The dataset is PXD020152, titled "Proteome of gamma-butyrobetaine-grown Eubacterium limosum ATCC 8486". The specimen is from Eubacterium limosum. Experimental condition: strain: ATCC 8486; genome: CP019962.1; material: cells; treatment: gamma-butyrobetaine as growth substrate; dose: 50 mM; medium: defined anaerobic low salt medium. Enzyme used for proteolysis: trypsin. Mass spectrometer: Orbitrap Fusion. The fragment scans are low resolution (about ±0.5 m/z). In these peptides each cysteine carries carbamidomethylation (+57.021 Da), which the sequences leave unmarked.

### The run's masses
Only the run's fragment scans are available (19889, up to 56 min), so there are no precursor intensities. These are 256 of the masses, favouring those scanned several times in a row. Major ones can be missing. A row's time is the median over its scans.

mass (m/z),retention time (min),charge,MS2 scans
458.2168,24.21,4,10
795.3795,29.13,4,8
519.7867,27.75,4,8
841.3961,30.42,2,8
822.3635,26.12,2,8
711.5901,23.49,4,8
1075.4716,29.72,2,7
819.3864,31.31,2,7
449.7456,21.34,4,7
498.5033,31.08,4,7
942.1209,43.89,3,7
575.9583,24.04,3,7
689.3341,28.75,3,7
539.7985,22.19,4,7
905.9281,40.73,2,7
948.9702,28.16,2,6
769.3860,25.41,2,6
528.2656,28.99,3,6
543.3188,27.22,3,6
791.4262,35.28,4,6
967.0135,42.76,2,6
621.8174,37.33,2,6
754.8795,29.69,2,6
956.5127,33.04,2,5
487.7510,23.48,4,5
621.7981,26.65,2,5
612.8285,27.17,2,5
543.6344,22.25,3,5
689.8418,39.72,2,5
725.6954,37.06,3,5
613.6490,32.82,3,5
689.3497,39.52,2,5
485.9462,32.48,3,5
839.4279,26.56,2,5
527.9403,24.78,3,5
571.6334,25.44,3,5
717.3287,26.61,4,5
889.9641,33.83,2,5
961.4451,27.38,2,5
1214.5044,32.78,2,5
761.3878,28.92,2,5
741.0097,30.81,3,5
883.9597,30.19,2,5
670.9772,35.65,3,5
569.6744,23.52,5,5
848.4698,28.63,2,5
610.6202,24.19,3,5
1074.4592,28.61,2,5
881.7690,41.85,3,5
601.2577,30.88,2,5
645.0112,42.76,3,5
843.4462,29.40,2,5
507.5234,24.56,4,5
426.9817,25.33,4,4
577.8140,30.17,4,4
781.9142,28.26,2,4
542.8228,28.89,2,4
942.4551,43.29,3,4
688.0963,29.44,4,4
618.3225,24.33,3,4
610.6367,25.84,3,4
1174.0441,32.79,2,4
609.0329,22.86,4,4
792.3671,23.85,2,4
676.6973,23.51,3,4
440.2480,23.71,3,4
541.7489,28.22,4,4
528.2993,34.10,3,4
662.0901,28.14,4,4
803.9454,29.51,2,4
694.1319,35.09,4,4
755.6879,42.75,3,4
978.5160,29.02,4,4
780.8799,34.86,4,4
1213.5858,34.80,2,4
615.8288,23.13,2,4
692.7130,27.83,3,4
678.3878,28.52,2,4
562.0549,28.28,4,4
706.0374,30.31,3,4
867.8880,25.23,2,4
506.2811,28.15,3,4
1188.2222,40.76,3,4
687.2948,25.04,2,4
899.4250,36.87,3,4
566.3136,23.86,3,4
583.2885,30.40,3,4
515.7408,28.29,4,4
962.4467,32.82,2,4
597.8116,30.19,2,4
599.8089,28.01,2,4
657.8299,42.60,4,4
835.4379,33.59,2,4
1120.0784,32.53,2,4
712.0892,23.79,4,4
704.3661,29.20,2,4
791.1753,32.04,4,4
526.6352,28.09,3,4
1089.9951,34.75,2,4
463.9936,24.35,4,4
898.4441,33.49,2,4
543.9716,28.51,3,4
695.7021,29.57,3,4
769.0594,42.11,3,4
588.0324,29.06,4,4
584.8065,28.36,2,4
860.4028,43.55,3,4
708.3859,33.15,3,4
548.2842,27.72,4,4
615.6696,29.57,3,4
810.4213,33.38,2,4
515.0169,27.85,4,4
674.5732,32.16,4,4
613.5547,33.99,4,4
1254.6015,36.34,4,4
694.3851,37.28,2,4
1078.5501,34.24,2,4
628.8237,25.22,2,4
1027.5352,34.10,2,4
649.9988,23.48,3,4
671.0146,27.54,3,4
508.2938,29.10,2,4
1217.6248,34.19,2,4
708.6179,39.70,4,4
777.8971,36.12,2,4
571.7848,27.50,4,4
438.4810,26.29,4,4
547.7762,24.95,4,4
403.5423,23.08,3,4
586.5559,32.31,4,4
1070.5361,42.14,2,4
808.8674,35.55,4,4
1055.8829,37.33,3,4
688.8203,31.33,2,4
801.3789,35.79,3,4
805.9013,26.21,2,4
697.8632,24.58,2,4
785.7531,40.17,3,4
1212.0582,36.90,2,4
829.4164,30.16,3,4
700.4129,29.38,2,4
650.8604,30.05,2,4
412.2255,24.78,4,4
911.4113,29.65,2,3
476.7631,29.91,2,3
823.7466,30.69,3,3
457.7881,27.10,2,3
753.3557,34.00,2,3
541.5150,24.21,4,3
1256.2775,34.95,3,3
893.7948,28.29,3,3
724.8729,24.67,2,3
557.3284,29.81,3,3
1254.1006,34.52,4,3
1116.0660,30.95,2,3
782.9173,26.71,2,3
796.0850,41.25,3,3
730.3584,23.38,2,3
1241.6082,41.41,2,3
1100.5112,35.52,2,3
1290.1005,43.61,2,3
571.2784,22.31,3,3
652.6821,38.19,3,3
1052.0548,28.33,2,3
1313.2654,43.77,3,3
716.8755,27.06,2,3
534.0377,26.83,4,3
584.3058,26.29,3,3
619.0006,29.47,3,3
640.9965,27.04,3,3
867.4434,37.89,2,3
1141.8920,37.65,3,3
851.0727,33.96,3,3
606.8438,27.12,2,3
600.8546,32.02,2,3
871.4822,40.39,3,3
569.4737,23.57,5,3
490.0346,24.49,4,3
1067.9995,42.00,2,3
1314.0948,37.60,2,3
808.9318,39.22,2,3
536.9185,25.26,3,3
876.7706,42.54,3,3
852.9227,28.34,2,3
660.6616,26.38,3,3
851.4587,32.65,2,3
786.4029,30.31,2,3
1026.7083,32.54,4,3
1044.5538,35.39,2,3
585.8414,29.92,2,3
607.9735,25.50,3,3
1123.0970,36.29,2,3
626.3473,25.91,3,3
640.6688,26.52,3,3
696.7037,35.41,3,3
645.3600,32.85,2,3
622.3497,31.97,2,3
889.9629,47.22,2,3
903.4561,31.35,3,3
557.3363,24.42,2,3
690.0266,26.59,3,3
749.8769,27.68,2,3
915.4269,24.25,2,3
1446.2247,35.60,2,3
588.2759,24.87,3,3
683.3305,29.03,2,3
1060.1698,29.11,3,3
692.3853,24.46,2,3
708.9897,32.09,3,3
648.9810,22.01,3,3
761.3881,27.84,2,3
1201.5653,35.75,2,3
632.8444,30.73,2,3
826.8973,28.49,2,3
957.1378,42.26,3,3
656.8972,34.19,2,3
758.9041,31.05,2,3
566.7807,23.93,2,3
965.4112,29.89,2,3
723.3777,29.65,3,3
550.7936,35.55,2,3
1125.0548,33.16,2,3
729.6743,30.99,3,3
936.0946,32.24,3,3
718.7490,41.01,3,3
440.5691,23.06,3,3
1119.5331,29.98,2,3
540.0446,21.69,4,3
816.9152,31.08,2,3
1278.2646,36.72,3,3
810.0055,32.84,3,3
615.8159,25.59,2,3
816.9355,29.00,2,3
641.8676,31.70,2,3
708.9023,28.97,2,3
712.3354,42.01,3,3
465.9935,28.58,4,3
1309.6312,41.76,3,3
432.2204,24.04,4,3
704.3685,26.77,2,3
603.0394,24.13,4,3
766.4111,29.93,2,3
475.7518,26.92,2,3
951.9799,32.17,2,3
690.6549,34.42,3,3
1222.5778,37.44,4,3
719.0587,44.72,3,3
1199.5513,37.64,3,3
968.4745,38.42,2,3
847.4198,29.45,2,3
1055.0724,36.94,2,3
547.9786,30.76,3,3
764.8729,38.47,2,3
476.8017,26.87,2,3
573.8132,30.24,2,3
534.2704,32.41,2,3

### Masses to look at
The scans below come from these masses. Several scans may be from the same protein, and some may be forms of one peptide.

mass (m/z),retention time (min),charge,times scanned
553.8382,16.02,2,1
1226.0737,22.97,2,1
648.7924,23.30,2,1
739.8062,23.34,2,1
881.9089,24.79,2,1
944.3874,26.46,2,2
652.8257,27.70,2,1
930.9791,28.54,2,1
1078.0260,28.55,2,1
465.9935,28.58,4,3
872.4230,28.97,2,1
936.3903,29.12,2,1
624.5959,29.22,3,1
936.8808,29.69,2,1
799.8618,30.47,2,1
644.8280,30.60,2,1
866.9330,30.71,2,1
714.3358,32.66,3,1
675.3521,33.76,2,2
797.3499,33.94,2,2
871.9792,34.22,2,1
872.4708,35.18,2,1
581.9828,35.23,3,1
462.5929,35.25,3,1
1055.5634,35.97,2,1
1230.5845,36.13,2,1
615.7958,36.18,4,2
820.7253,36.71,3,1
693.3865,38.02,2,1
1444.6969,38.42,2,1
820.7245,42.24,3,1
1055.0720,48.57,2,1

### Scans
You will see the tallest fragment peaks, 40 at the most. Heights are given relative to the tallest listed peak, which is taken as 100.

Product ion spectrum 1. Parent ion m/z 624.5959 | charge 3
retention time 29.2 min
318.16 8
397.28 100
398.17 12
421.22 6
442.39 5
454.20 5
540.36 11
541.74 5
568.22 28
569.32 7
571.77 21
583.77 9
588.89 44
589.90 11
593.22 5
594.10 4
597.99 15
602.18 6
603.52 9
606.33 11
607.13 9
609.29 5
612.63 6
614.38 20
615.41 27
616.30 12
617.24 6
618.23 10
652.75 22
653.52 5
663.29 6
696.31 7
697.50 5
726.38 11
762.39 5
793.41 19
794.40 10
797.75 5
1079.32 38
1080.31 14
Assignments: 318.16 is b3, 397.28 is y7²⁺, 421.22 is y3, 454.20 is b8²⁺, 540.36 is b10²⁺, 568.22 is y4, 569.32 is y4 M+1, 588.89 is b11²⁺, 652.75 is b13²⁺, 663.29 is b6, 696.31 is y6, 726.38 is b14²⁺, 793.41 is y7, 794.40 is y7 M+1, 1079.32 is b10, 1080.31 is b10 M+1
Leading candidate: FVACNADEGDPGAFMDR - strong
From: NADH dehydrogenase (B2M23_11930, A0AAC9QUJ7)

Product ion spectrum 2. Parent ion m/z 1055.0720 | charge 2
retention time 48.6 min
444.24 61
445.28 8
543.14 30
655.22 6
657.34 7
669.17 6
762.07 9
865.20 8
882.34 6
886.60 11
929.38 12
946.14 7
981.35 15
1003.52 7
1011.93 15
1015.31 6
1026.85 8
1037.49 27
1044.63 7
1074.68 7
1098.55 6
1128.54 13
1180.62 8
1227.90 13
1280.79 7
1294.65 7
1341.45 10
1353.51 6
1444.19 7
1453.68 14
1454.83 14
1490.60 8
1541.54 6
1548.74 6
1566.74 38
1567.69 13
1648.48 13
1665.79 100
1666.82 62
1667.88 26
Assignments: 444.24 is y4, 445.28 is y4 M+1, 543.14 is y5, 655.22 is b6, 865.20 is b8-NH3, 882.34 is b8, 981.35 is b9, 1128.54 is y10, 1341.45 is y12, 1453.68 is b13, 1454.83 is y13, 1548.74 is b14-H2O, 1566.74 is b14, 1567.69 is b14 M+1, 1665.79 is b15, 1666.82 is b15 M+1
Leading candidate: EIIVEAINVDEDLIVPEAK - strong
From: Acyl carrier protein (B2M23_15185, A0A0U3FHD9)

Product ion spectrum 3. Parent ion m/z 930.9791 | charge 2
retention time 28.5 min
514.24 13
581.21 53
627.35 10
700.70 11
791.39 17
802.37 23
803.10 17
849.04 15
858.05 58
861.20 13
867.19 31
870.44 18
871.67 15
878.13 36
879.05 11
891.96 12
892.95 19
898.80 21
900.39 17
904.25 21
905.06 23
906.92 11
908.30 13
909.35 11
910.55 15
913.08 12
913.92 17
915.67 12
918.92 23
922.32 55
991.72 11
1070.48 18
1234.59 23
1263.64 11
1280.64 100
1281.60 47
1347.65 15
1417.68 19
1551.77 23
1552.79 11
Assignments: 514.24 is y4, 581.21 is b5, 627.35 is y5, 791.39 is b7, 802.37 is y14²⁺, 858.05 is b15²⁺ or y15-H2O²⁺, 867.19 is y15²⁺, 870.44 is y7, 922.32 is prec-H2O²⁺, 1070.48 is y9, 1234.59 is b11, 1263.64 is y11-NH3, 1280.64 is y11, 1281.60 is y11 M+1, 1347.65 is b12, 1417.68 is y12, 1551.77 is b14, 1552.79 is b14 M+1
Leading candidate: KEGEHPLSINELGFYK - very strong
From: NADH dehydrogenase (B2M23_11930, A0AAC9QUJ7)

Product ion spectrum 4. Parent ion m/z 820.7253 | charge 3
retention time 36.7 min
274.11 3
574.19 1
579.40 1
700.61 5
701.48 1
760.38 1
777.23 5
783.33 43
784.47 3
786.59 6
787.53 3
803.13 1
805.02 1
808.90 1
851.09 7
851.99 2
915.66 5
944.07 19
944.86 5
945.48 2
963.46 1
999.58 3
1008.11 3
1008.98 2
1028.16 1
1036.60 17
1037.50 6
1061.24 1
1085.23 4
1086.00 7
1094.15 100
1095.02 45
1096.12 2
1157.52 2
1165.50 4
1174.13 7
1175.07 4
Assignments: 274.11 is b2, 700.61 is y12²⁺, 783.33 is y21³⁺, 944.07 is y17²⁺, 1036.60 is y19²⁺, 1094.15 is y20²⁺
Leading candidate: ICDGQGEEGDIERLEELAEGIK - very strong
From: NADH dehydrogenase (B2M23_11930, A0AAC9QUJ7)

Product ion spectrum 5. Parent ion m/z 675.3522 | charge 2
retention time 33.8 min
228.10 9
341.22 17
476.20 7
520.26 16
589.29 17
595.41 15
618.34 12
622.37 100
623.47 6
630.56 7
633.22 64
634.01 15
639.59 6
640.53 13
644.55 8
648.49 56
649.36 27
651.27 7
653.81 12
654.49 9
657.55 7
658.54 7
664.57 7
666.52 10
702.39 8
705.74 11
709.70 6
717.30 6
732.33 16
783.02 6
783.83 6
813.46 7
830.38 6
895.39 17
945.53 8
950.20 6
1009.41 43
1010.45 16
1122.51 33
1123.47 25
Assignments: 228.10 is b2, 341.22 is b3, 520.26 is y4, 618.34 is b5 or y10²⁺, 633.22 is y5, 666.52 is prec-H2O²⁺, 717.30 is b6, 732.33 is y6, 813.46 is b7-NH3, 830.38 is b7, 895.39 is y7, 945.53 is b8, 1009.41 is y8, 1010.45 is y8 M+1, 1122.51 is y9, 1123.47 is y9 M+1
Leading candidate: NLLNYVIDEEK - very strong
From: NADH dehydrogenase (B2M23_11930, A0AAC9QUJ7)

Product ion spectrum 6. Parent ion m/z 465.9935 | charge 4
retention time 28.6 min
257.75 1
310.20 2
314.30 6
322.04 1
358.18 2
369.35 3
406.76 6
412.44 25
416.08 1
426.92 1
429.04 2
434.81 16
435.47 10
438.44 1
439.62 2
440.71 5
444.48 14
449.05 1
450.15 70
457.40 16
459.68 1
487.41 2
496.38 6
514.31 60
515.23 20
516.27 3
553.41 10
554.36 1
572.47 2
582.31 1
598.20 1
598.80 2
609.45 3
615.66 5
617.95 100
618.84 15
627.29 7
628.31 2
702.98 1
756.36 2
Assignments: 314.30 is y5²⁺, 412.44 is b11³⁺, 444.48 is b4, 450.15 is b12³⁺, 457.40 is y3, 514.31 is y4, 515.23 is y4 M+1, 553.41 is b10²⁺ or a5, 617.95 is b11²⁺, 627.29 is y5, 628.31 is y5 M+1
Leading candidate: KEGEHPLSINELGFYK - very strong
From: NADH dehydrogenase (B2M23_11930, A0AAC9QUJ7)

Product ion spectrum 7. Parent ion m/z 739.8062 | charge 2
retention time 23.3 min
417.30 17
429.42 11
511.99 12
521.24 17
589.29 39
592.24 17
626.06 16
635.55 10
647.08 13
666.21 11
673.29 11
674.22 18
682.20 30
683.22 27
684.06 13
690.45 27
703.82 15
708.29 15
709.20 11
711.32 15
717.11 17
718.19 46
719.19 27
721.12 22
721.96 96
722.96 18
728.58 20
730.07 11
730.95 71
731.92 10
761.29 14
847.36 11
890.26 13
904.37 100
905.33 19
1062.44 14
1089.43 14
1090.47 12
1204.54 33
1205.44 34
Assignments: 417.30 is y3, 589.29 is y5, 718.19 is y6, 719.19 is y6 M+1, 730.95 is prec-H2O²⁺, 761.29 is b7, 847.36 is y7, 890.26 is b8, 904.37 is y8, 905.33 is y8 M+1, 1062.44 is b10, 1090.47 is y10, 1205.44 is y11
Leading candidate: ICDGQ[+0.9840]GEEGDIER - strong
From: NADH dehydrogenase (B2M23_11930, A0AAC9QUJ7)

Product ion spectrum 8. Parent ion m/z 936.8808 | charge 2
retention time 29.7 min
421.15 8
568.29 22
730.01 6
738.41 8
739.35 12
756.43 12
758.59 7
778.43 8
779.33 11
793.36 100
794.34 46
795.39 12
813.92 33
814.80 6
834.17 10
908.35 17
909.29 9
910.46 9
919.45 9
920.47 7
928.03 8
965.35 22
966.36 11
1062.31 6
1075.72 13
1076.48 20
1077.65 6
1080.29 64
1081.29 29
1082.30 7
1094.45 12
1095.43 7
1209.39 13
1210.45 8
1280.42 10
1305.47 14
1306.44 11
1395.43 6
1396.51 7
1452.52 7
Compared with scan 1, the neutral mass is about 0.98 Da heavier. Recurring here: scan 1's y3, y4 and y7.
Assignments: 421.15 is y3, 568.29 is y4, 778.43 is y14²⁺, 779.33 is b7, 793.36 is y7, 794.34 is y7 M+1, 813.92 is y15²⁺, 908.35 is y8 or b8, 928.03 is prec-H2O²⁺, 965.35 is y9 or b9, 1062.31 is b10-H2O, 1076.48 is y10-H2O, 1077.65 is y10-H2O M+1, 1080.29 is b10, 1081.29 is b10 M+1, 1094.45 is y10, 1095.43 is y10 M+1, 1209.39 is y11, 1210.45 is y11 M+1, 1280.42 is y12, 1305.47 is b13, 1306.44 is b13 M+1, 1395.43 is y13, 1452.52 is b14
Leading candidate: FVACN[+0.9840]ADEGDPGAFMDR - very strong
From: NADH dehydrogenase (B2M23_11930, A0AAC9QUJ7)

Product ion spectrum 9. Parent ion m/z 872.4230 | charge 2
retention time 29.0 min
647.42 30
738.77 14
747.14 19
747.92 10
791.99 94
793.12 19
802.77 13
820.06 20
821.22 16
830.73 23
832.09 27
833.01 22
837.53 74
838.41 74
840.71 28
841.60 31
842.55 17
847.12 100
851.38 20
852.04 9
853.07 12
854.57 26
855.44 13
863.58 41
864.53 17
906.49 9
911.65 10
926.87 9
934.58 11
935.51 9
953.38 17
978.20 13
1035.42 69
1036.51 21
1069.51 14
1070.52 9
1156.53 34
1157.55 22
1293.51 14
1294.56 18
Assignments: 647.42 is y11²⁺ or a6, 838.41 is b7, 863.58 is prec-H2O²⁺, 906.49 is y8, 953.38 is b8, 1069.51 is y9, 1070.52 is y9 M+1, 1156.53 is y10, 1157.55 is y10 M+1, 1293.51 is y11
Leading candidate: SYTVHSYDEFGIVAR - strong
From: HTH cro/C1-type domain-containing protein (B2M23_03615, A0AAC9QS15)

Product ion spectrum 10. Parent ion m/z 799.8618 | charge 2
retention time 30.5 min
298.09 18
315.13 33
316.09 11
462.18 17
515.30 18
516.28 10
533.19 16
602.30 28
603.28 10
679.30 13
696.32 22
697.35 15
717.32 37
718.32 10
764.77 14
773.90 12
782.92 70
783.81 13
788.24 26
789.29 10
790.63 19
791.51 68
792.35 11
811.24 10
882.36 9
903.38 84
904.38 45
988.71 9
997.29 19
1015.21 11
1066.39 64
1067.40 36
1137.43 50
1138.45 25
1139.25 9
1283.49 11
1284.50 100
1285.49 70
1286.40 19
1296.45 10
Assignments: 298.09 is b2-NH3, 315.13 is b2, 462.18 is b3, 515.30 is y5, 533.19 is b4, 602.30 is y6, 603.28 is y6 M+1, 679.30 is b5-NH3, 696.32 is b5, 717.32 is y7, 718.32 is y7 M+1, 788.24 is y8, 789.29 is y8 M+1, 790.63 is prec-H2O²⁺, 811.24 is b6, 882.36 is b7, 903.38 is y9, 904.38 is y9 M+1, 997.29 is b8, 1066.39 is y10, 1067.40 is y10 M+1, 1137.43 is y11, 1138.45 is y11 M+1, 1284.50 is y12, 1285.49 is y12 M+1, 1296.45 is b11
Leading candidate: WQFAYN[+0.9840]ADSPDGVK - very strong
From: NADH dehydrogenase (B2M23_11930, A0AAC9QUJ7)

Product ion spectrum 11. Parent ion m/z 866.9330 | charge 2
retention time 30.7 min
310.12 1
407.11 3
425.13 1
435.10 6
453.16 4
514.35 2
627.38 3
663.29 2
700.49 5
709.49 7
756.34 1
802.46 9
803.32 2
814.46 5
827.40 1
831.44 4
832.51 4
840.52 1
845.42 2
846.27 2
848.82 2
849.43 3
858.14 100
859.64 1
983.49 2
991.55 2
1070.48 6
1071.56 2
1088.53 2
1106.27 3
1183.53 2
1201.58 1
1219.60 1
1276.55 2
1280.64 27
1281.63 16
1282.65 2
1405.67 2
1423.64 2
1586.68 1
Relative to scan 3, the neutral mass is about 128.09 Da lighter. Shared peaks include scan 3's y5, y9, y11 and y14²⁺. Shifted by that mass: scan 3's b5 to 453.16 (b4 here), b7 to 663.29 (b6 here), b12 to 1219.60 (b11 here), b14 to 1423.64 (b13 here).
Assignments: 310.12 is y2, 435.10 is b4-H2O, 453.16 is b4, 627.38 is y5, 663.29 is b6, 700.49 is y12-H2O²⁺, 709.49 is y12²⁺, 756.34 is y6, 802.46 is y14²⁺, 845.42 is b8-H2O, 846.27 is b8-NH3, 858.14 is prec-H2O²⁺, 1070.48 is y9, 1071.56 is y9 M+1, 1183.53 is y10, 1201.58 is b11-H2O, 1219.60 is b11, 1276.55 is b12, 1280.64 is y11, 1281.63 is y11 M+1, 1405.67 is b13-H2O, 1423.64 is b13
Leading candidate: EGEHPLSINELGFYK - very strong
From: NADH dehydrogenase (B2M23_11930, A0AAC9QUJ7)

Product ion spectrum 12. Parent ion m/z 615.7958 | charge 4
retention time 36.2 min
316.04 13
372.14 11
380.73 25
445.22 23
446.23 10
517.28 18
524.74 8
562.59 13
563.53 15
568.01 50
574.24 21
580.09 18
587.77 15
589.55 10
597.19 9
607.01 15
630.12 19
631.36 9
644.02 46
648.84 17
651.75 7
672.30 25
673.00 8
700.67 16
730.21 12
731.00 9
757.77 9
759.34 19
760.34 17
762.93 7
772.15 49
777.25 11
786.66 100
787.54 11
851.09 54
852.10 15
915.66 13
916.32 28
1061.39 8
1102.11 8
Assignments: 445.22 is b8²⁺ or y8²⁺, 517.28 is y5, 524.74 is y14³⁺, 568.01 is y15³⁺, 574.24 is b5, 587.77 is b11²⁺, 644.02 is y11²⁺, 700.67 is y12²⁺, 730.21 is b13²⁺, 757.77 is y13²⁺, 759.34 is y7, 786.66 is y14²⁺, 851.09 is y15²⁺, 915.66 is y16²⁺, 916.32 is b16²⁺, 1061.39 is b10
Leading candidate: ICDGQGEEGDIERLEELAEGIK - very strong
From: NADH dehydrogenase (B2M23_11930, A0AAC9QUJ7)

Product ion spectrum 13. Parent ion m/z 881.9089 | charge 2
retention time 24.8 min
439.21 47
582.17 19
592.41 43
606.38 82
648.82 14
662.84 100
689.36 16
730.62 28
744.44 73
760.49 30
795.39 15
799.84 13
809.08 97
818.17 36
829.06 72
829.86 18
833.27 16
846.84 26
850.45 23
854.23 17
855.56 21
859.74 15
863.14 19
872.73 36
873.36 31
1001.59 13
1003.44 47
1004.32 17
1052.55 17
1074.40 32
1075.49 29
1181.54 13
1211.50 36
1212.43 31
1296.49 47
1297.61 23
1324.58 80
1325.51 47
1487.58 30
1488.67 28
Assignments: 439.21 is y3 or a3, 582.17 is b4, 606.38 is b9²⁺, 648.82 is y10²⁺, 662.84 is b10²⁺, 689.36 is y5, 744.44 is b11²⁺, 760.49 is y6, 809.08 is b12²⁺, 872.73 is prec-H2O²⁺, 1003.44 is b7, 1004.32 is b7 M+1, 1052.55 is y8, 1074.40 is b8, 1181.54 is y9, 1211.50 is b9, 1212.43 is b9 M+1, 1296.49 is y10, 1297.61 is y10 M+1, 1324.58 is b10, 1325.51 is b10 M+1, 1487.58 is b11, 1488.67 is b11 M+1
Leading candidate: YFRDEYEAHIYEK - very strong
From: NADH dehydrogenase (B2M23_11930, A0AAC9QUJ7)

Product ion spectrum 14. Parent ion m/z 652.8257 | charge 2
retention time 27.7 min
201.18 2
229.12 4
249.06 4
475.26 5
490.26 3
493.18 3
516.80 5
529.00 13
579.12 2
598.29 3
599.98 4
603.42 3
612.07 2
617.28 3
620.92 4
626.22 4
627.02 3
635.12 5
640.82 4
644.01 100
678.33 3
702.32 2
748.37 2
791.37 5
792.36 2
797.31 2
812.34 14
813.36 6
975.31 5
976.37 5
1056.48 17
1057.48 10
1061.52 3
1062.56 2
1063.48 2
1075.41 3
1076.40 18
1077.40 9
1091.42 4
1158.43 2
Assignments: 229.12 is y2-NH3, 249.06 is b2, 490.26 is y4, 529.00 is y9²⁺, 644.01 is prec-H2O²⁺, 797.31 is b7-H2O, 1056.48 is y9, 1057.48 is y9 M+1, 1158.43 is b10
Leading candidate: M[+15.9949]TPQEVIDEVK - very strong
From: NADH dehydrogenase (B2M23_11930, A0AAC9QUJ7)

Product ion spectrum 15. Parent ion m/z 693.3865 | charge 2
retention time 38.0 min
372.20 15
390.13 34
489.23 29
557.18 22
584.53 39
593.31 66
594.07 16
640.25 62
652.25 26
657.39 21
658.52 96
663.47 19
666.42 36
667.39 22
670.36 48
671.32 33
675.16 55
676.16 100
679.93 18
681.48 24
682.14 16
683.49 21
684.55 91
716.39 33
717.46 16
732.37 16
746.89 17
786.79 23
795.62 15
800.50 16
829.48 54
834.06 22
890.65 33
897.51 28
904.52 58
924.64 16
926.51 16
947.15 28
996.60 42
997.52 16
Assignments: 372.20 is y3-H2O, 390.13 is y3, 489.23 is y4, 557.18 is b5, 593.31 is y10²⁺, 670.36 is b6, 684.55 is prec-H2O²⁺, 716.39 is y6, 717.46 is y6 M+1, 829.48 is y7, 897.51 is b8, 996.60 is b9, 997.52 is b9 M+1
Leading candidate: TVQDILNIVENK - strong
From: Acyl carrier protein (B2M23_15185, A0A0U3FHD9)

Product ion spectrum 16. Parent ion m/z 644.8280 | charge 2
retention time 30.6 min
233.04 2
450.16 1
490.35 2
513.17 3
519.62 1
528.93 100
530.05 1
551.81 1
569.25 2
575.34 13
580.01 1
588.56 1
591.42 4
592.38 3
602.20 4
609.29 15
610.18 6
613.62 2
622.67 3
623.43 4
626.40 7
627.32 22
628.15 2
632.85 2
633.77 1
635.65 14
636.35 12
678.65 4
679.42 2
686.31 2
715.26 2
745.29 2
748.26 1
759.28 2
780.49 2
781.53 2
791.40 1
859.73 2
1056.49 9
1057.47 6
Relative to scan 14, this peptide measures about 16.00 Da lighter. Shared peaks include scan 14's y4, y9 and y9²⁺. Moved by the same mass: scan 14's b2 to 233.04.
Assignments: 233.04 is b2, 490.35 is y4, 528.93 is y9²⁺, 569.25 is b5-H2O, 635.65 is prec-H2O²⁺, 686.31 is b6, 1056.49 is y9, 1057.47 is y9 M+1
Leading candidate: MTPQEVIDEVK - strong
From: NADH dehydrogenase (B2M23_11930, A0AAC9QUJ7)

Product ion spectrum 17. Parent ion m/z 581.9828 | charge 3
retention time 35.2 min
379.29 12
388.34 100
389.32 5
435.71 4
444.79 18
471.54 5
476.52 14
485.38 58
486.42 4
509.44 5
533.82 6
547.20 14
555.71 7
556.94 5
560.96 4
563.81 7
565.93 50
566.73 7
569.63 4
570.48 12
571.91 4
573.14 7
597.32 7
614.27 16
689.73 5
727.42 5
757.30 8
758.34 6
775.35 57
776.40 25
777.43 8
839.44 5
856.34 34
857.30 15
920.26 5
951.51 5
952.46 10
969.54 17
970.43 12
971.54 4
Assignments: 388.34 is y7²⁺, 435.71 is y8-H2O²⁺, 444.79 is y8²⁺, 485.38 is b9²⁺, 509.44 is y9²⁺, 533.82 is b10²⁺, 547.20 is y5, 565.93 is y10²⁺, 597.32 is b6-NH3, 614.27 is b6, 727.42 is b7, 757.30 is y7-H2O, 775.35 is y7, 776.40 is y7 M+1, 856.34 is b8, 857.30 is b8 M+1, 951.51 is b9-H2O, 952.46 is b9-NH3, 969.54 is b9, 970.43 is b9 M+1
Leading candidate: IN[+0.9840]NTGLLEIPMGTTLR - weak / INN[+0.9840]TGLLEIPMGTTLR - weak
The doubt is over which residue is modified.
From: NADH dehydrogenase (B2M23_11930, A0AAC9QUJ7)

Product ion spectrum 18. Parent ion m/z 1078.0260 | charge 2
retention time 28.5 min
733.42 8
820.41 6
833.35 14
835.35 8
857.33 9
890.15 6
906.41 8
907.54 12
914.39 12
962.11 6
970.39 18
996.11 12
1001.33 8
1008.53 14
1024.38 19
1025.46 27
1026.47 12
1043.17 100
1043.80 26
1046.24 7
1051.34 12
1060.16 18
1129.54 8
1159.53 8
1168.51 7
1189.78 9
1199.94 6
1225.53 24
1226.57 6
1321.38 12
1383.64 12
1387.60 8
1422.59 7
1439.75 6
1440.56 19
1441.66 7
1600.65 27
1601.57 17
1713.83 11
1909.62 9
Assignments: 733.42 is y7, 820.41 is y8, 857.33 is y17²⁺, 907.54 is y9, 914.39 is y18²⁺, 970.39 is b10-NH3 or y19²⁺, 1008.53 is y10, 1025.46 is y20-H2O²⁺, 1129.54 is b11-H2O, 1168.51 is y11, 1225.53 is y12, 1226.57 is y12 M+1, 1383.64 is y14, 1440.56 is y15, 1441.66 is y15 M+1, 1600.65 is y16, 1601.57 is y16 M+1, 1713.83 is y17
Leading candidate: SQILLCGGTGCTSSGSQ[+0.9840]TLVK - strong
From: NADH dehydrogenase (B2M23_11930, A0AAC9QUJ7)

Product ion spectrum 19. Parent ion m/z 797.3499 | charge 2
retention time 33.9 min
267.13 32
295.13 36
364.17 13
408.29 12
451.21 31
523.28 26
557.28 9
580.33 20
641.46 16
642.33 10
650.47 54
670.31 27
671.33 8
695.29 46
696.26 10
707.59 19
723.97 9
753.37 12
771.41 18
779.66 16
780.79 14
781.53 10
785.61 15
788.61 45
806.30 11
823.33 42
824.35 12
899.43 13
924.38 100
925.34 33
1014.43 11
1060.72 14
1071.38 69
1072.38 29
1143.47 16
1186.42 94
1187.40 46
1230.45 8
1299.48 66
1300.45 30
Assignments: 267.13 is a2, 295.13 is b2, 364.17 is y3, 408.29 is b3, 451.21 is y4, 523.28 is b4, 580.33 is y5, 641.46 is y11-H2O²⁺, 650.47 is y11²⁺, 670.31 is b5, 671.33 is b5 M+1, 695.29 is y6, 696.26 is y6 M+1, 723.97 is y12²⁺, 753.37 is b6-H2O, 771.41 is b6, 788.61 is prec-H2O²⁺, 806.30 is y7-NH3, 823.33 is y7, 824.35 is y7 M+1, 899.43 is b7, 924.38 is y8, 925.34 is y8 M+1, 1014.43 is b8, 1071.38 is y9, 1072.38 is y9 M+1, 1143.47 is b9, 1186.42 is y10, 1187.40 is y10 M+1, 1230.45 is b10, 1299.48 is y11, 1300.45 is y11 M+1
Leading candidate: FFLDFTQDESCGK - very strong
From: NADH dehydrogenase (B2M23_11930, A0AAC9QUJ7)

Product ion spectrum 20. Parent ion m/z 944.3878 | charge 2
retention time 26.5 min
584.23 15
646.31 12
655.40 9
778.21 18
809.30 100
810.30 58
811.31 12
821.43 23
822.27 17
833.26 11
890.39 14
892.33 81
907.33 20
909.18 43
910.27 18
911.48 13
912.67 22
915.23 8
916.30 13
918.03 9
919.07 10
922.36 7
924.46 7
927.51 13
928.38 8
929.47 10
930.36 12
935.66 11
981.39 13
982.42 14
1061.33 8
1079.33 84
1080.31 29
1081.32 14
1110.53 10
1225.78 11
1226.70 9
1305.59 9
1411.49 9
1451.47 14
Relative to scan 1, this peptide measures about 16.00 Da heavier. Recurring here: scan 1's b10. Moved by the same mass: scan 1's y4 to 584.23, y7 to 809.30.
Assignments: 584.23 is y4, 646.31 is b6-NH3, 778.21 is b7, 809.30 is y7, 810.30 is y7 M+1, 821.43 is y15²⁺, 907.33 is b8, 924.46 is y8, 935.66 is prec-H2O²⁺, 981.39 is y9, 1061.33 is b10-H2O, 1079.33 is b10, 1080.31 is b10 M+1, 1110.53 is y10, 1451.47 is b14
Leading candidate: FVACNADEGDPGAFM[+15.9949]DR - very strong
From: NADH dehydrogenase (B2M23_11930, A0AAC9QUJ7)

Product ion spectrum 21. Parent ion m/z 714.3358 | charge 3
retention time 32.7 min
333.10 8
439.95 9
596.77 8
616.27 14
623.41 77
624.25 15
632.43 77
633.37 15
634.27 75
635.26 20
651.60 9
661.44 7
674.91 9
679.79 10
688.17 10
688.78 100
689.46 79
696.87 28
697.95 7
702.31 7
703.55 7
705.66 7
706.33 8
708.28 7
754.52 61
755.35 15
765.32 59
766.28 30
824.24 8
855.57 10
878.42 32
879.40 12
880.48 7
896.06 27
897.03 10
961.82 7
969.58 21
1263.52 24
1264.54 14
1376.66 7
Assignments: 333.10 is y3, 439.95 is y8²⁺, 596.77 is b12²⁺, 616.27 is b7, 623.41 is b13-H2O²⁺, 632.43 is b13²⁺, 634.27 is y6, 635.26 is y6 M+1, 679.79 is b14-H2O²⁺, 688.78 is b14²⁺, 708.28 is prec-H2O³⁺, 754.52 is b15²⁺, 765.32 is y7, 766.28 is y7 M+1, 855.57 is b17²⁺, 878.42 is y8, 879.40 is y8 M+1, 896.06 is b18-H2O²⁺, 969.58 is b19²⁺, 1263.52 is b13, 1264.54 is b13 M+1, 1376.66 is b14
Leading candidate: LGAGAFVCGEETALMN[+0.9840]SVEGK - strong
From: NADH dehydrogenase (B2M23_11930, A0AAC9QUJ7)

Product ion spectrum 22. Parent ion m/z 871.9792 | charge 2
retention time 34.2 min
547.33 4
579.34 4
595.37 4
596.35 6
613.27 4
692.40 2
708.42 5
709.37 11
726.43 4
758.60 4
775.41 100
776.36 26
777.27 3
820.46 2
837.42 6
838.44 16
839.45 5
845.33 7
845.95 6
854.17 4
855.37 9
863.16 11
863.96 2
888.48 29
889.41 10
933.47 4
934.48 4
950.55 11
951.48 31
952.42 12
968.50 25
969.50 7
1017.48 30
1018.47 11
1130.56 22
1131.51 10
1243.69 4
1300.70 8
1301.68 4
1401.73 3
Assignments: 547.33 is y5, 595.37 is b6-H2O, 596.35 is b6-NH3, 613.27 is b6, 692.40 is y13-H2O²⁺, 708.42 is b7-H2O, 709.37 is b7-NH3, 726.43 is b7, 758.60 is y14²⁺, 775.41 is y7, 776.36 is y7 M+1, 837.42 is b8-H2O, 838.44 is b8-NH3, 839.45 is b8-NH3 M+1, 855.37 is b8, 863.16 is prec-H2O²⁺, 888.48 is y8, 889.41 is y8 M+1, 950.55 is b9-H2O, 951.48 is b9-NH3, 952.42 is b9-NH3 M+1, 968.50 is b9, 969.50 is b9 M+1, 1017.48 is y9, 1018.47 is y9 M+1, 1130.56 is y10, 1131.51 is y10 M+1, 1243.69 is y11, 1300.70 is y12, 1301.68 is y12 M+1, 1401.73 is y13
Leading candidate: INNTGLLEIPMGTTLR - very strong
From: NADH dehydrogenase (B2M23_11930, A0AAC9QUJ7)

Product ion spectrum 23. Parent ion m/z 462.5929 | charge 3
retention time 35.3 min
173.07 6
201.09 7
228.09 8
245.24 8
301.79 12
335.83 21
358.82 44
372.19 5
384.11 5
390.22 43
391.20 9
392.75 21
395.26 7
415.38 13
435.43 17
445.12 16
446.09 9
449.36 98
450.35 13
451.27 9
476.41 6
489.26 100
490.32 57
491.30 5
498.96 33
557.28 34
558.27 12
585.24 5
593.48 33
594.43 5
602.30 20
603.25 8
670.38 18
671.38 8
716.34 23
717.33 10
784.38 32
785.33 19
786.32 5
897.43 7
The same neutral mass as scan 15, in a different charge state, but 3 min earlier. Recurring here: that scan's b5, b6, b8, y3, y4, y6 and y10²⁺.
Assignments: 173.07 is a2, 201.09 is b2, 245.24 is y4²⁺, 301.79 is y5²⁺, 335.83 is b6²⁺, 358.82 is y6²⁺, 372.19 is y3-H2O, 390.22 is y3, 391.20 is y3 M+1, 392.75 is b7²⁺, 415.38 is y7²⁺, 449.36 is b8²⁺, 489.26 is y4, 498.96 is b9²⁺, 557.28 is b5, 558.27 is b5 M+1, 593.48 is y10²⁺, 602.30 is y5, 603.25 is y5 M+1, 670.38 is b6, 671.38 is b6 M+1, 716.34 is y6, 717.33 is y6 M+1, 784.38 is b7, 785.33 is b7 M+1, 897.43 is b8
Leading candidate: TVQDILNIVENK - very strong
From: Acyl carrier protein (B2M23_15185, A0A0U3FHD9)

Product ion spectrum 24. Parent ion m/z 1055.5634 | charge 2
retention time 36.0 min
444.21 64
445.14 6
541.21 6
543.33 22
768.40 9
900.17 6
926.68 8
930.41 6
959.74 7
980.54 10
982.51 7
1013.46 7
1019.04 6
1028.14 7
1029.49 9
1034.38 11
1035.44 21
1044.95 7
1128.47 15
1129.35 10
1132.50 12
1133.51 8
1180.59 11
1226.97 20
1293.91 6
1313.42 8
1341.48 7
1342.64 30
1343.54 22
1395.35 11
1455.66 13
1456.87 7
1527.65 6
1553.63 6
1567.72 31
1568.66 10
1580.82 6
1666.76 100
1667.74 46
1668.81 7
Relative to scan 2, the neutral mass is about 0.98 Da heavier. Shared peaks include scan 2's y4, y5 and y10.
Assignments: 444.21 is y4, 445.14 is y4 M+1, 543.33 is y5, 768.40 is b7, 982.51 is b9, 1013.46 is y9, 1128.47 is y10, 1129.35 is y10 M+1, 1341.48 is b12, 1342.64 is y12, 1343.54 is y12 M+1, 1455.66 is y13, 1567.72 is b14, 1568.66 is b14 M+1, 1666.76 is b15, 1667.74 is b15 M+1
Leading candidate: EIIVEAIN[+0.9840]VDEDLIVPEAK - strong
From: Acyl carrier protein (B2M23_15185, A0A0U3FHD9)

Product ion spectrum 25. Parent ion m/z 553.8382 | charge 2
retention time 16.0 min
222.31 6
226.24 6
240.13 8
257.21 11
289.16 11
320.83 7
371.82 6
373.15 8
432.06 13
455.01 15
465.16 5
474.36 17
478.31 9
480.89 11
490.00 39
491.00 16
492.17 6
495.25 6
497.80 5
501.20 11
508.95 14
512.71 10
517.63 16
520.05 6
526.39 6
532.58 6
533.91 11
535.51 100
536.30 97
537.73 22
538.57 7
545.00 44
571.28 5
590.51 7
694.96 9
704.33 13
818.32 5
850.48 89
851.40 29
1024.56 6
Assignments: 240.13 is b2-NH3, 257.21 is b2, 289.16 is y3, 474.36 is b4-NH3, 480.89 is b9²⁺ or y9-H2O²⁺, 490.00 is y9²⁺, 545.00 is prec-H2O²⁺, 590.51 is b5, 850.48 is y8, 851.40 is y8 M+1
Leading candidate: KKPHVIDAAK - very strong
From: NADH dehydrogenase (B2M23_11930, A0AAC9QUJ7)

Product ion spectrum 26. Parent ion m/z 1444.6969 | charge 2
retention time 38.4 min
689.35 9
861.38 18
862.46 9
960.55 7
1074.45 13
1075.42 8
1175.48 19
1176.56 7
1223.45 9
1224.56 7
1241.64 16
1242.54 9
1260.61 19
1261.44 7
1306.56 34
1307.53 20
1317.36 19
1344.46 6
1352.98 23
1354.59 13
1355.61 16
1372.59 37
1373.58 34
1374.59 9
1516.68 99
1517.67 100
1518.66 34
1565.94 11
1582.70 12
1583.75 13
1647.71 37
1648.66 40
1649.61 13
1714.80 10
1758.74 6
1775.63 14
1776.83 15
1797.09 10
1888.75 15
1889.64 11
Assignments: no assignments
Leading candidate: unknown

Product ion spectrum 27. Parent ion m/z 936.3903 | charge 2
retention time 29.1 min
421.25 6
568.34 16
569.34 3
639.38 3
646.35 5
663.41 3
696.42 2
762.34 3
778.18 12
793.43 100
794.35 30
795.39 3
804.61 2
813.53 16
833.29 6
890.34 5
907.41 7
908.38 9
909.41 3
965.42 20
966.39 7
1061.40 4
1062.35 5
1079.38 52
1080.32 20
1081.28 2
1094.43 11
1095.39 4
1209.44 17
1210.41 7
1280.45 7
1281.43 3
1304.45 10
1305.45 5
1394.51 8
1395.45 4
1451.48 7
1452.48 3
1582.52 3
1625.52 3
The same neutral mass as scan 1, at another charge and at about the same time. The peaks in common include that scan's b6, b10, y3, y4, y6 and y7.
Assignments: 421.25 is y3, 568.34 is y4, 569.34 is y4 M+1, 639.38 is y5, 646.35 is b6-NH3, 663.41 is b6, 696.42 is y6, 778.18 is b7 or y14²⁺, 793.43 is y7, 794.35 is y7 M+1, 813.53 is y15²⁺, 907.41 is b8, 908.38 is y8, 909.41 is y8 M+1, 965.42 is y9, 966.39 is y9 M+1, 1061.40 is b10-H2O, 1062.35 is b10-NH3, 1079.38 is b10, 1080.32 is b10 M+1, 1094.43 is y10, 1095.39 is y10 M+1, 1209.44 is y11, 1210.41 is y11 M+1, 1280.45 is y12, 1281.43 is y12 M+1, 1304.45 is b13, 1305.45 is b13 M+1, 1394.51 is y13, 1395.45 is y13 M+1, 1451.48 is b14, 1452.48 is b14 M+1, 1582.52 is b15, 1625.52 is y15
Leading candidate: FVACNADEGDPGAFMDR - very strong
From: NADH dehydrogenase (B2M23_11930, A0AAC9QUJ7)

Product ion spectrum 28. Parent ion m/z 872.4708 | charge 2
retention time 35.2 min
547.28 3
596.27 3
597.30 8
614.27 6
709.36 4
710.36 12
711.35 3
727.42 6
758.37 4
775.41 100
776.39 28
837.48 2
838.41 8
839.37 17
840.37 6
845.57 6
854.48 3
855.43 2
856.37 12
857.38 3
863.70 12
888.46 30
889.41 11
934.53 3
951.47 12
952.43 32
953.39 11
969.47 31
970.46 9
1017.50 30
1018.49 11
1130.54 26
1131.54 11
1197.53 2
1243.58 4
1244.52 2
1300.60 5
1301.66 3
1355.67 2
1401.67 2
Against scan 22, the neutral mass is about 0.98 Da heavier. Shared peaks include scan 22's y5, y7, y8, y9, y10, y11, y12 and y13.
Assignments: 547.28 is y5, 596.27 is b6-H2O, 597.30 is b6-NH3, 614.27 is b6, 709.36 is b7-H2O, 710.36 is b7-NH3, 711.35 is b7-NH3 M+1, 727.42 is b7, 775.41 is y7, 776.39 is y7 M+1, 838.41 is b8-H2O, 839.37 is b8-NH3, 840.37 is b8-NH3 M+1, 856.37 is b8, 857.38 is b8 M+1, 863.70 is prec-H2O²⁺, 888.46 is y8, 889.41 is y8 M+1, 951.47 is b9-H2O, 952.43 is b9-NH3, 953.39 is b9-NH3 M+1, 969.47 is b9, 970.46 is b9 M+1, 1017.50 is y9, 1018.49 is y9 M+1, 1130.54 is y10, 1131.54 is y10 M+1, 1197.53 is b11, 1243.58 is y11, 1244.52 is y11 M+1, 1300.60 is y12, 1301.66 is y12 M+1, 1355.67 is b13, 1401.67 is y13
Leading candidate: IN[+0.9840]NTGLLEIPMGTTLR - weak / INN[+0.9840]TGLLEIPMGTTLR - weak
The doubt is over which residue is modified.
From: NADH dehydrogenase (B2M23_11930, A0AAC9QUJ7)

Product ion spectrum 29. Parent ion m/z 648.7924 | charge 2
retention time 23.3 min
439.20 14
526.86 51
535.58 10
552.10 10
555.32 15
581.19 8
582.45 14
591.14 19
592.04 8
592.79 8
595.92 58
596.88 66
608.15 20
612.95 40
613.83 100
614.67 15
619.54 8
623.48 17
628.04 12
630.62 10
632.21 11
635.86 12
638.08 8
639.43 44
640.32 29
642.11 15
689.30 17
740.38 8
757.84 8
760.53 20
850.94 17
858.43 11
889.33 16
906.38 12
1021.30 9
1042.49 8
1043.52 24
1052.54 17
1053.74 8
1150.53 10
Relative to scan 13, this peptide measures about 466.23 Da lighter. The peaks in common include scan 13's y5, y6 and y8. Moved by the same mass: that scan's b8 to 608.15 (b5 here), b10 to 858.43 (b7 here), b11 to 1021.30 (b8 here).
Assignments: 439.20 is y3, 526.86 is y8²⁺, 552.10 is y4, 608.15 is b5, 639.43 is prec-H2O²⁺, 689.30 is y5, 760.53 is y6, 858.43 is b7, 889.33 is y7, 1021.30 is b8, 1052.54 is y8, 1150.53 is b9
Leading candidate: DEYEAHIYEK - very strong
From: NADH dehydrogenase (B2M23_11930, A0AAC9QUJ7)

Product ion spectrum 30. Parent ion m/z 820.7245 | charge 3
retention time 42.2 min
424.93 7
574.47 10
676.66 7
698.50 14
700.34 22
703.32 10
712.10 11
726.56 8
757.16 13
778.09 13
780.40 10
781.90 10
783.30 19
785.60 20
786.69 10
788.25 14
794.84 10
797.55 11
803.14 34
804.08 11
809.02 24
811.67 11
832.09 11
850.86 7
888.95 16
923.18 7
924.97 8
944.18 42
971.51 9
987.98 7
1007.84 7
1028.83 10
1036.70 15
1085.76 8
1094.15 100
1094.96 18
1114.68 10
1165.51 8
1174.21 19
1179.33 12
Same precursor as scan 4, but 6 min later. The peaks in common include that scan's y12²⁺, y17²⁺, y19²⁺ and y20²⁺.
Assignments: 700.34 is y12²⁺, 850.86 is y15²⁺, 888.95 is b8, 944.18 is y17²⁺, 1036.70 is y19²⁺, 1094.15 is y20²⁺, 1174.21 is b11 or y21²⁺
Leading candidate: ICDGQGEEGDIERLEELAEGIK - strong
From: NADH dehydrogenase (B2M23_11930, A0AAC9QUJ7)

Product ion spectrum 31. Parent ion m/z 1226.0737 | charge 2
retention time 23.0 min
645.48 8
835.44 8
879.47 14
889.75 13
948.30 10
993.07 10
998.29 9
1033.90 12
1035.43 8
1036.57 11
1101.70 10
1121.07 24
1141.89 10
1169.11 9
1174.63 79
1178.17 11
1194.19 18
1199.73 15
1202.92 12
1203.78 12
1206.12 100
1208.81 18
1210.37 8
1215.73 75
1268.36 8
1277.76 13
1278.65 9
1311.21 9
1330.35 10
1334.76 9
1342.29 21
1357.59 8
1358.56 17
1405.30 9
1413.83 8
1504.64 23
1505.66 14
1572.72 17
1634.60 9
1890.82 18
Assignments: 645.48 is y5, 879.47 is y7, 993.07 is y17-H2O²⁺, 1357.59 is y11, 1504.64 is y12, 1505.66 is y12 M+1, 1572.72 is b14
Leading candidate: DYGLLGDNVFDTDFSFDLEIR - strong
From: NADH dehydrogenase (B2M23_11930, A0AAC9QUJ7)

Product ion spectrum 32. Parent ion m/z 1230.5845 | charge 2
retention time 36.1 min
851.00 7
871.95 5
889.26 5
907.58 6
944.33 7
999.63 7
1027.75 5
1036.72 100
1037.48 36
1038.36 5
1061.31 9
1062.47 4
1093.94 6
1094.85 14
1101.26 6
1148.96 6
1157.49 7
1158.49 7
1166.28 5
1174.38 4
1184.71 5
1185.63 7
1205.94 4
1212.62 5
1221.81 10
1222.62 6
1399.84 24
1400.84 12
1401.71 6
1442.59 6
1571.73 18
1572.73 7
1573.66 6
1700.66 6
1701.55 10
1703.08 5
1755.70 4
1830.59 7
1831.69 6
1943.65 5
Same neutral mass as scan 30, in a different charge state, but 6 min earlier. Recurring here: scan 30's b8, y15²⁺, y19²⁺ and y20²⁺.
Assignments: 851.00 is y15²⁺, 889.26 is b8, 1036.72 is y19²⁺, 1061.31 is b10, 1062.47 is b10 M+1, 1093.94 is y20²⁺, 1157.49 is y10, 1158.49 is y10 M+1, 1174.38 is b11, 1399.84 is y12, 1400.84 is y12 M+1, 1442.59 is b13-NH3, 1571.73 is y14, 1700.66 is y15, 1701.55 is b15, 1830.59 is b16, 1831.69 is b16 M+1, 1943.65 is b17
Leading candidate: ICDGQGEEGDIERLEELAEGIK - very strong
From: NADH dehydrogenase (B2M23_11930, A0AAC9QUJ7)

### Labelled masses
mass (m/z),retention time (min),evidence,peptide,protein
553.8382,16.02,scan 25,KKPHVIDAAK,NADH dehydrogenase (A0AAC9QUJ7)
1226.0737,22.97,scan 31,DYGLLGDNVFDTDFSFDLEIR,NADH dehydrogenase (A0AAC9QUJ7)
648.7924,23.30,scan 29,DEYEAHIYEK,NADH dehydrogenase (A0AAC9QUJ7)
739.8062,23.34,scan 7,ICDGQ[+0.9840]GEEGDIER,NADH dehydrogenase (A0AAC9QUJ7)
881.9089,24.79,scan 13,YFRDEYEAHIYEK,NADH dehydrogenase (A0AAC9QUJ7)
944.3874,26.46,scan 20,FVACNADEGDPGAFM[+15.9949]DR,NADH dehydrogenase (A0AAC9QUJ7)
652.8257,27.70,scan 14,M[+15.9949]TPQEVIDEVK,NADH dehydrogenase (A0AAC9QUJ7)
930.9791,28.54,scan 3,KEGEHPLSINELGFYK,NADH dehydrogenase (A0AAC9QUJ7)
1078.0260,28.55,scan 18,SQILLCGGTGCTSSGSQ[+0.9840]TLVK,NADH dehydrogenase (A0AAC9QUJ7)
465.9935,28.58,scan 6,KEGEHPLSINELGFYK,NADH dehydrogenase (A0AAC9QUJ7)
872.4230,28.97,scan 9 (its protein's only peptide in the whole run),SYTVHSYDEFGIVAR,HTH cro/C1-type domain-containing protein (A0AAC9QS15) (rests on one peptide)
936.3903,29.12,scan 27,FVACNADEGDPGAFMDR,NADH dehydrogenase (A0AAC9QUJ7)
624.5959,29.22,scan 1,FVACNADEGDPGAFMDR,NADH dehydrogenase (A0AAC9QUJ7)
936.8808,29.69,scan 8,FVACN[+0.9840]ADEGDPGAFMDR,NADH dehydrogenase (A0AAC9QUJ7)
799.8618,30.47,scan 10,WQFAYN[+0.9840]ADSPDGVK,NADH dehydrogenase (A0AAC9QUJ7)
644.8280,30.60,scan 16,MTPQEVIDEVK,NADH dehydrogenase (A0AAC9QUJ7)
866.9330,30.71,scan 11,EGEHPLSINELGFYK,NADH dehydrogenase (A0AAC9QUJ7)
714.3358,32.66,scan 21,LGAGAFVCGEETALMN[+0.9840]SVEGK,NADH dehydrogenase (A0AAC9QUJ7)
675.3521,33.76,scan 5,NLLNYVIDEEK,NADH dehydrogenase (A0AAC9QUJ7)
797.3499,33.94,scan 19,FFLDFTQDESCGK,NADH dehydrogenase (A0AAC9QUJ7)
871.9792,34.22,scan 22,INNTGLLEIPMGTTLR,NADH dehydrogenase (A0AAC9QUJ7)
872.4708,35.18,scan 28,IN[+0.9840]NTGLLEIPMGTTLR (site uncertain),NADH dehydrogenase (A0AAC9QUJ7)
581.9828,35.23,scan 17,IN[+0.9840]NTGLLEIPMGTTLR (site uncertain),NADH dehydrogenase (A0AAC9QUJ7)
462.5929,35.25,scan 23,TVQDILNIVENK,Acyl carrier protein (A0A0U3FHD9)
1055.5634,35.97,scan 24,EIIVEAIN[+0.9840]VDEDLIVPEAK,Acyl carrier protein (A0A0U3FHD9)
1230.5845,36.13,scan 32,ICDGQGEEGDIERLEELAEGIK,NADH dehydrogenase (A0AAC9QUJ7)
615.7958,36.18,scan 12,ICDGQGEEGDIERLEELAEGIK,NADH dehydrogenase (A0AAC9QUJ7)
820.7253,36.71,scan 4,ICDGQGEEGDIERLEELAEGIK,NADH dehydrogenase (A0AAC9QUJ7)
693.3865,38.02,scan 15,TVQDILNIVENK,Acyl carrier protein (A0A0U3FHD9)
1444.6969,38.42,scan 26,no label,-
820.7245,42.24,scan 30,ICDGQGEEGDIERLEELAEGIK,NADH dehydrogenase (A0AAC9QUJ7)
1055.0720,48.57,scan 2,EIIVEAINVDEDLIVPEAK,Acyl carrier protein (A0A0U3FHD9)

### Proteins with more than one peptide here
- Scans 1, 3, 4, 5, 6, 7, 8, 10, 11, 12, 13, 14, 16, 17, 18, 19, 20, 21, 22, 25, 27, 28, 29, 30, 31 and 32: 16 peptides of NADH dehydrogenase (B2M23_11930, A0AAC9QUJ7). These scans cover residues 6-26, 98-113, 150-160, 178-208, 258-299, 362-377, 447-459, 477-498, 519-531, 540-550 and 571-580 of its 599 residues.
- Scans 2, 15, 23 and 24: 2 peptides of Acyl carrier protein (B2M23_15185, A0A0U3FHD9). These scans cover residues 7-25 and 62-73 of its 73 residues.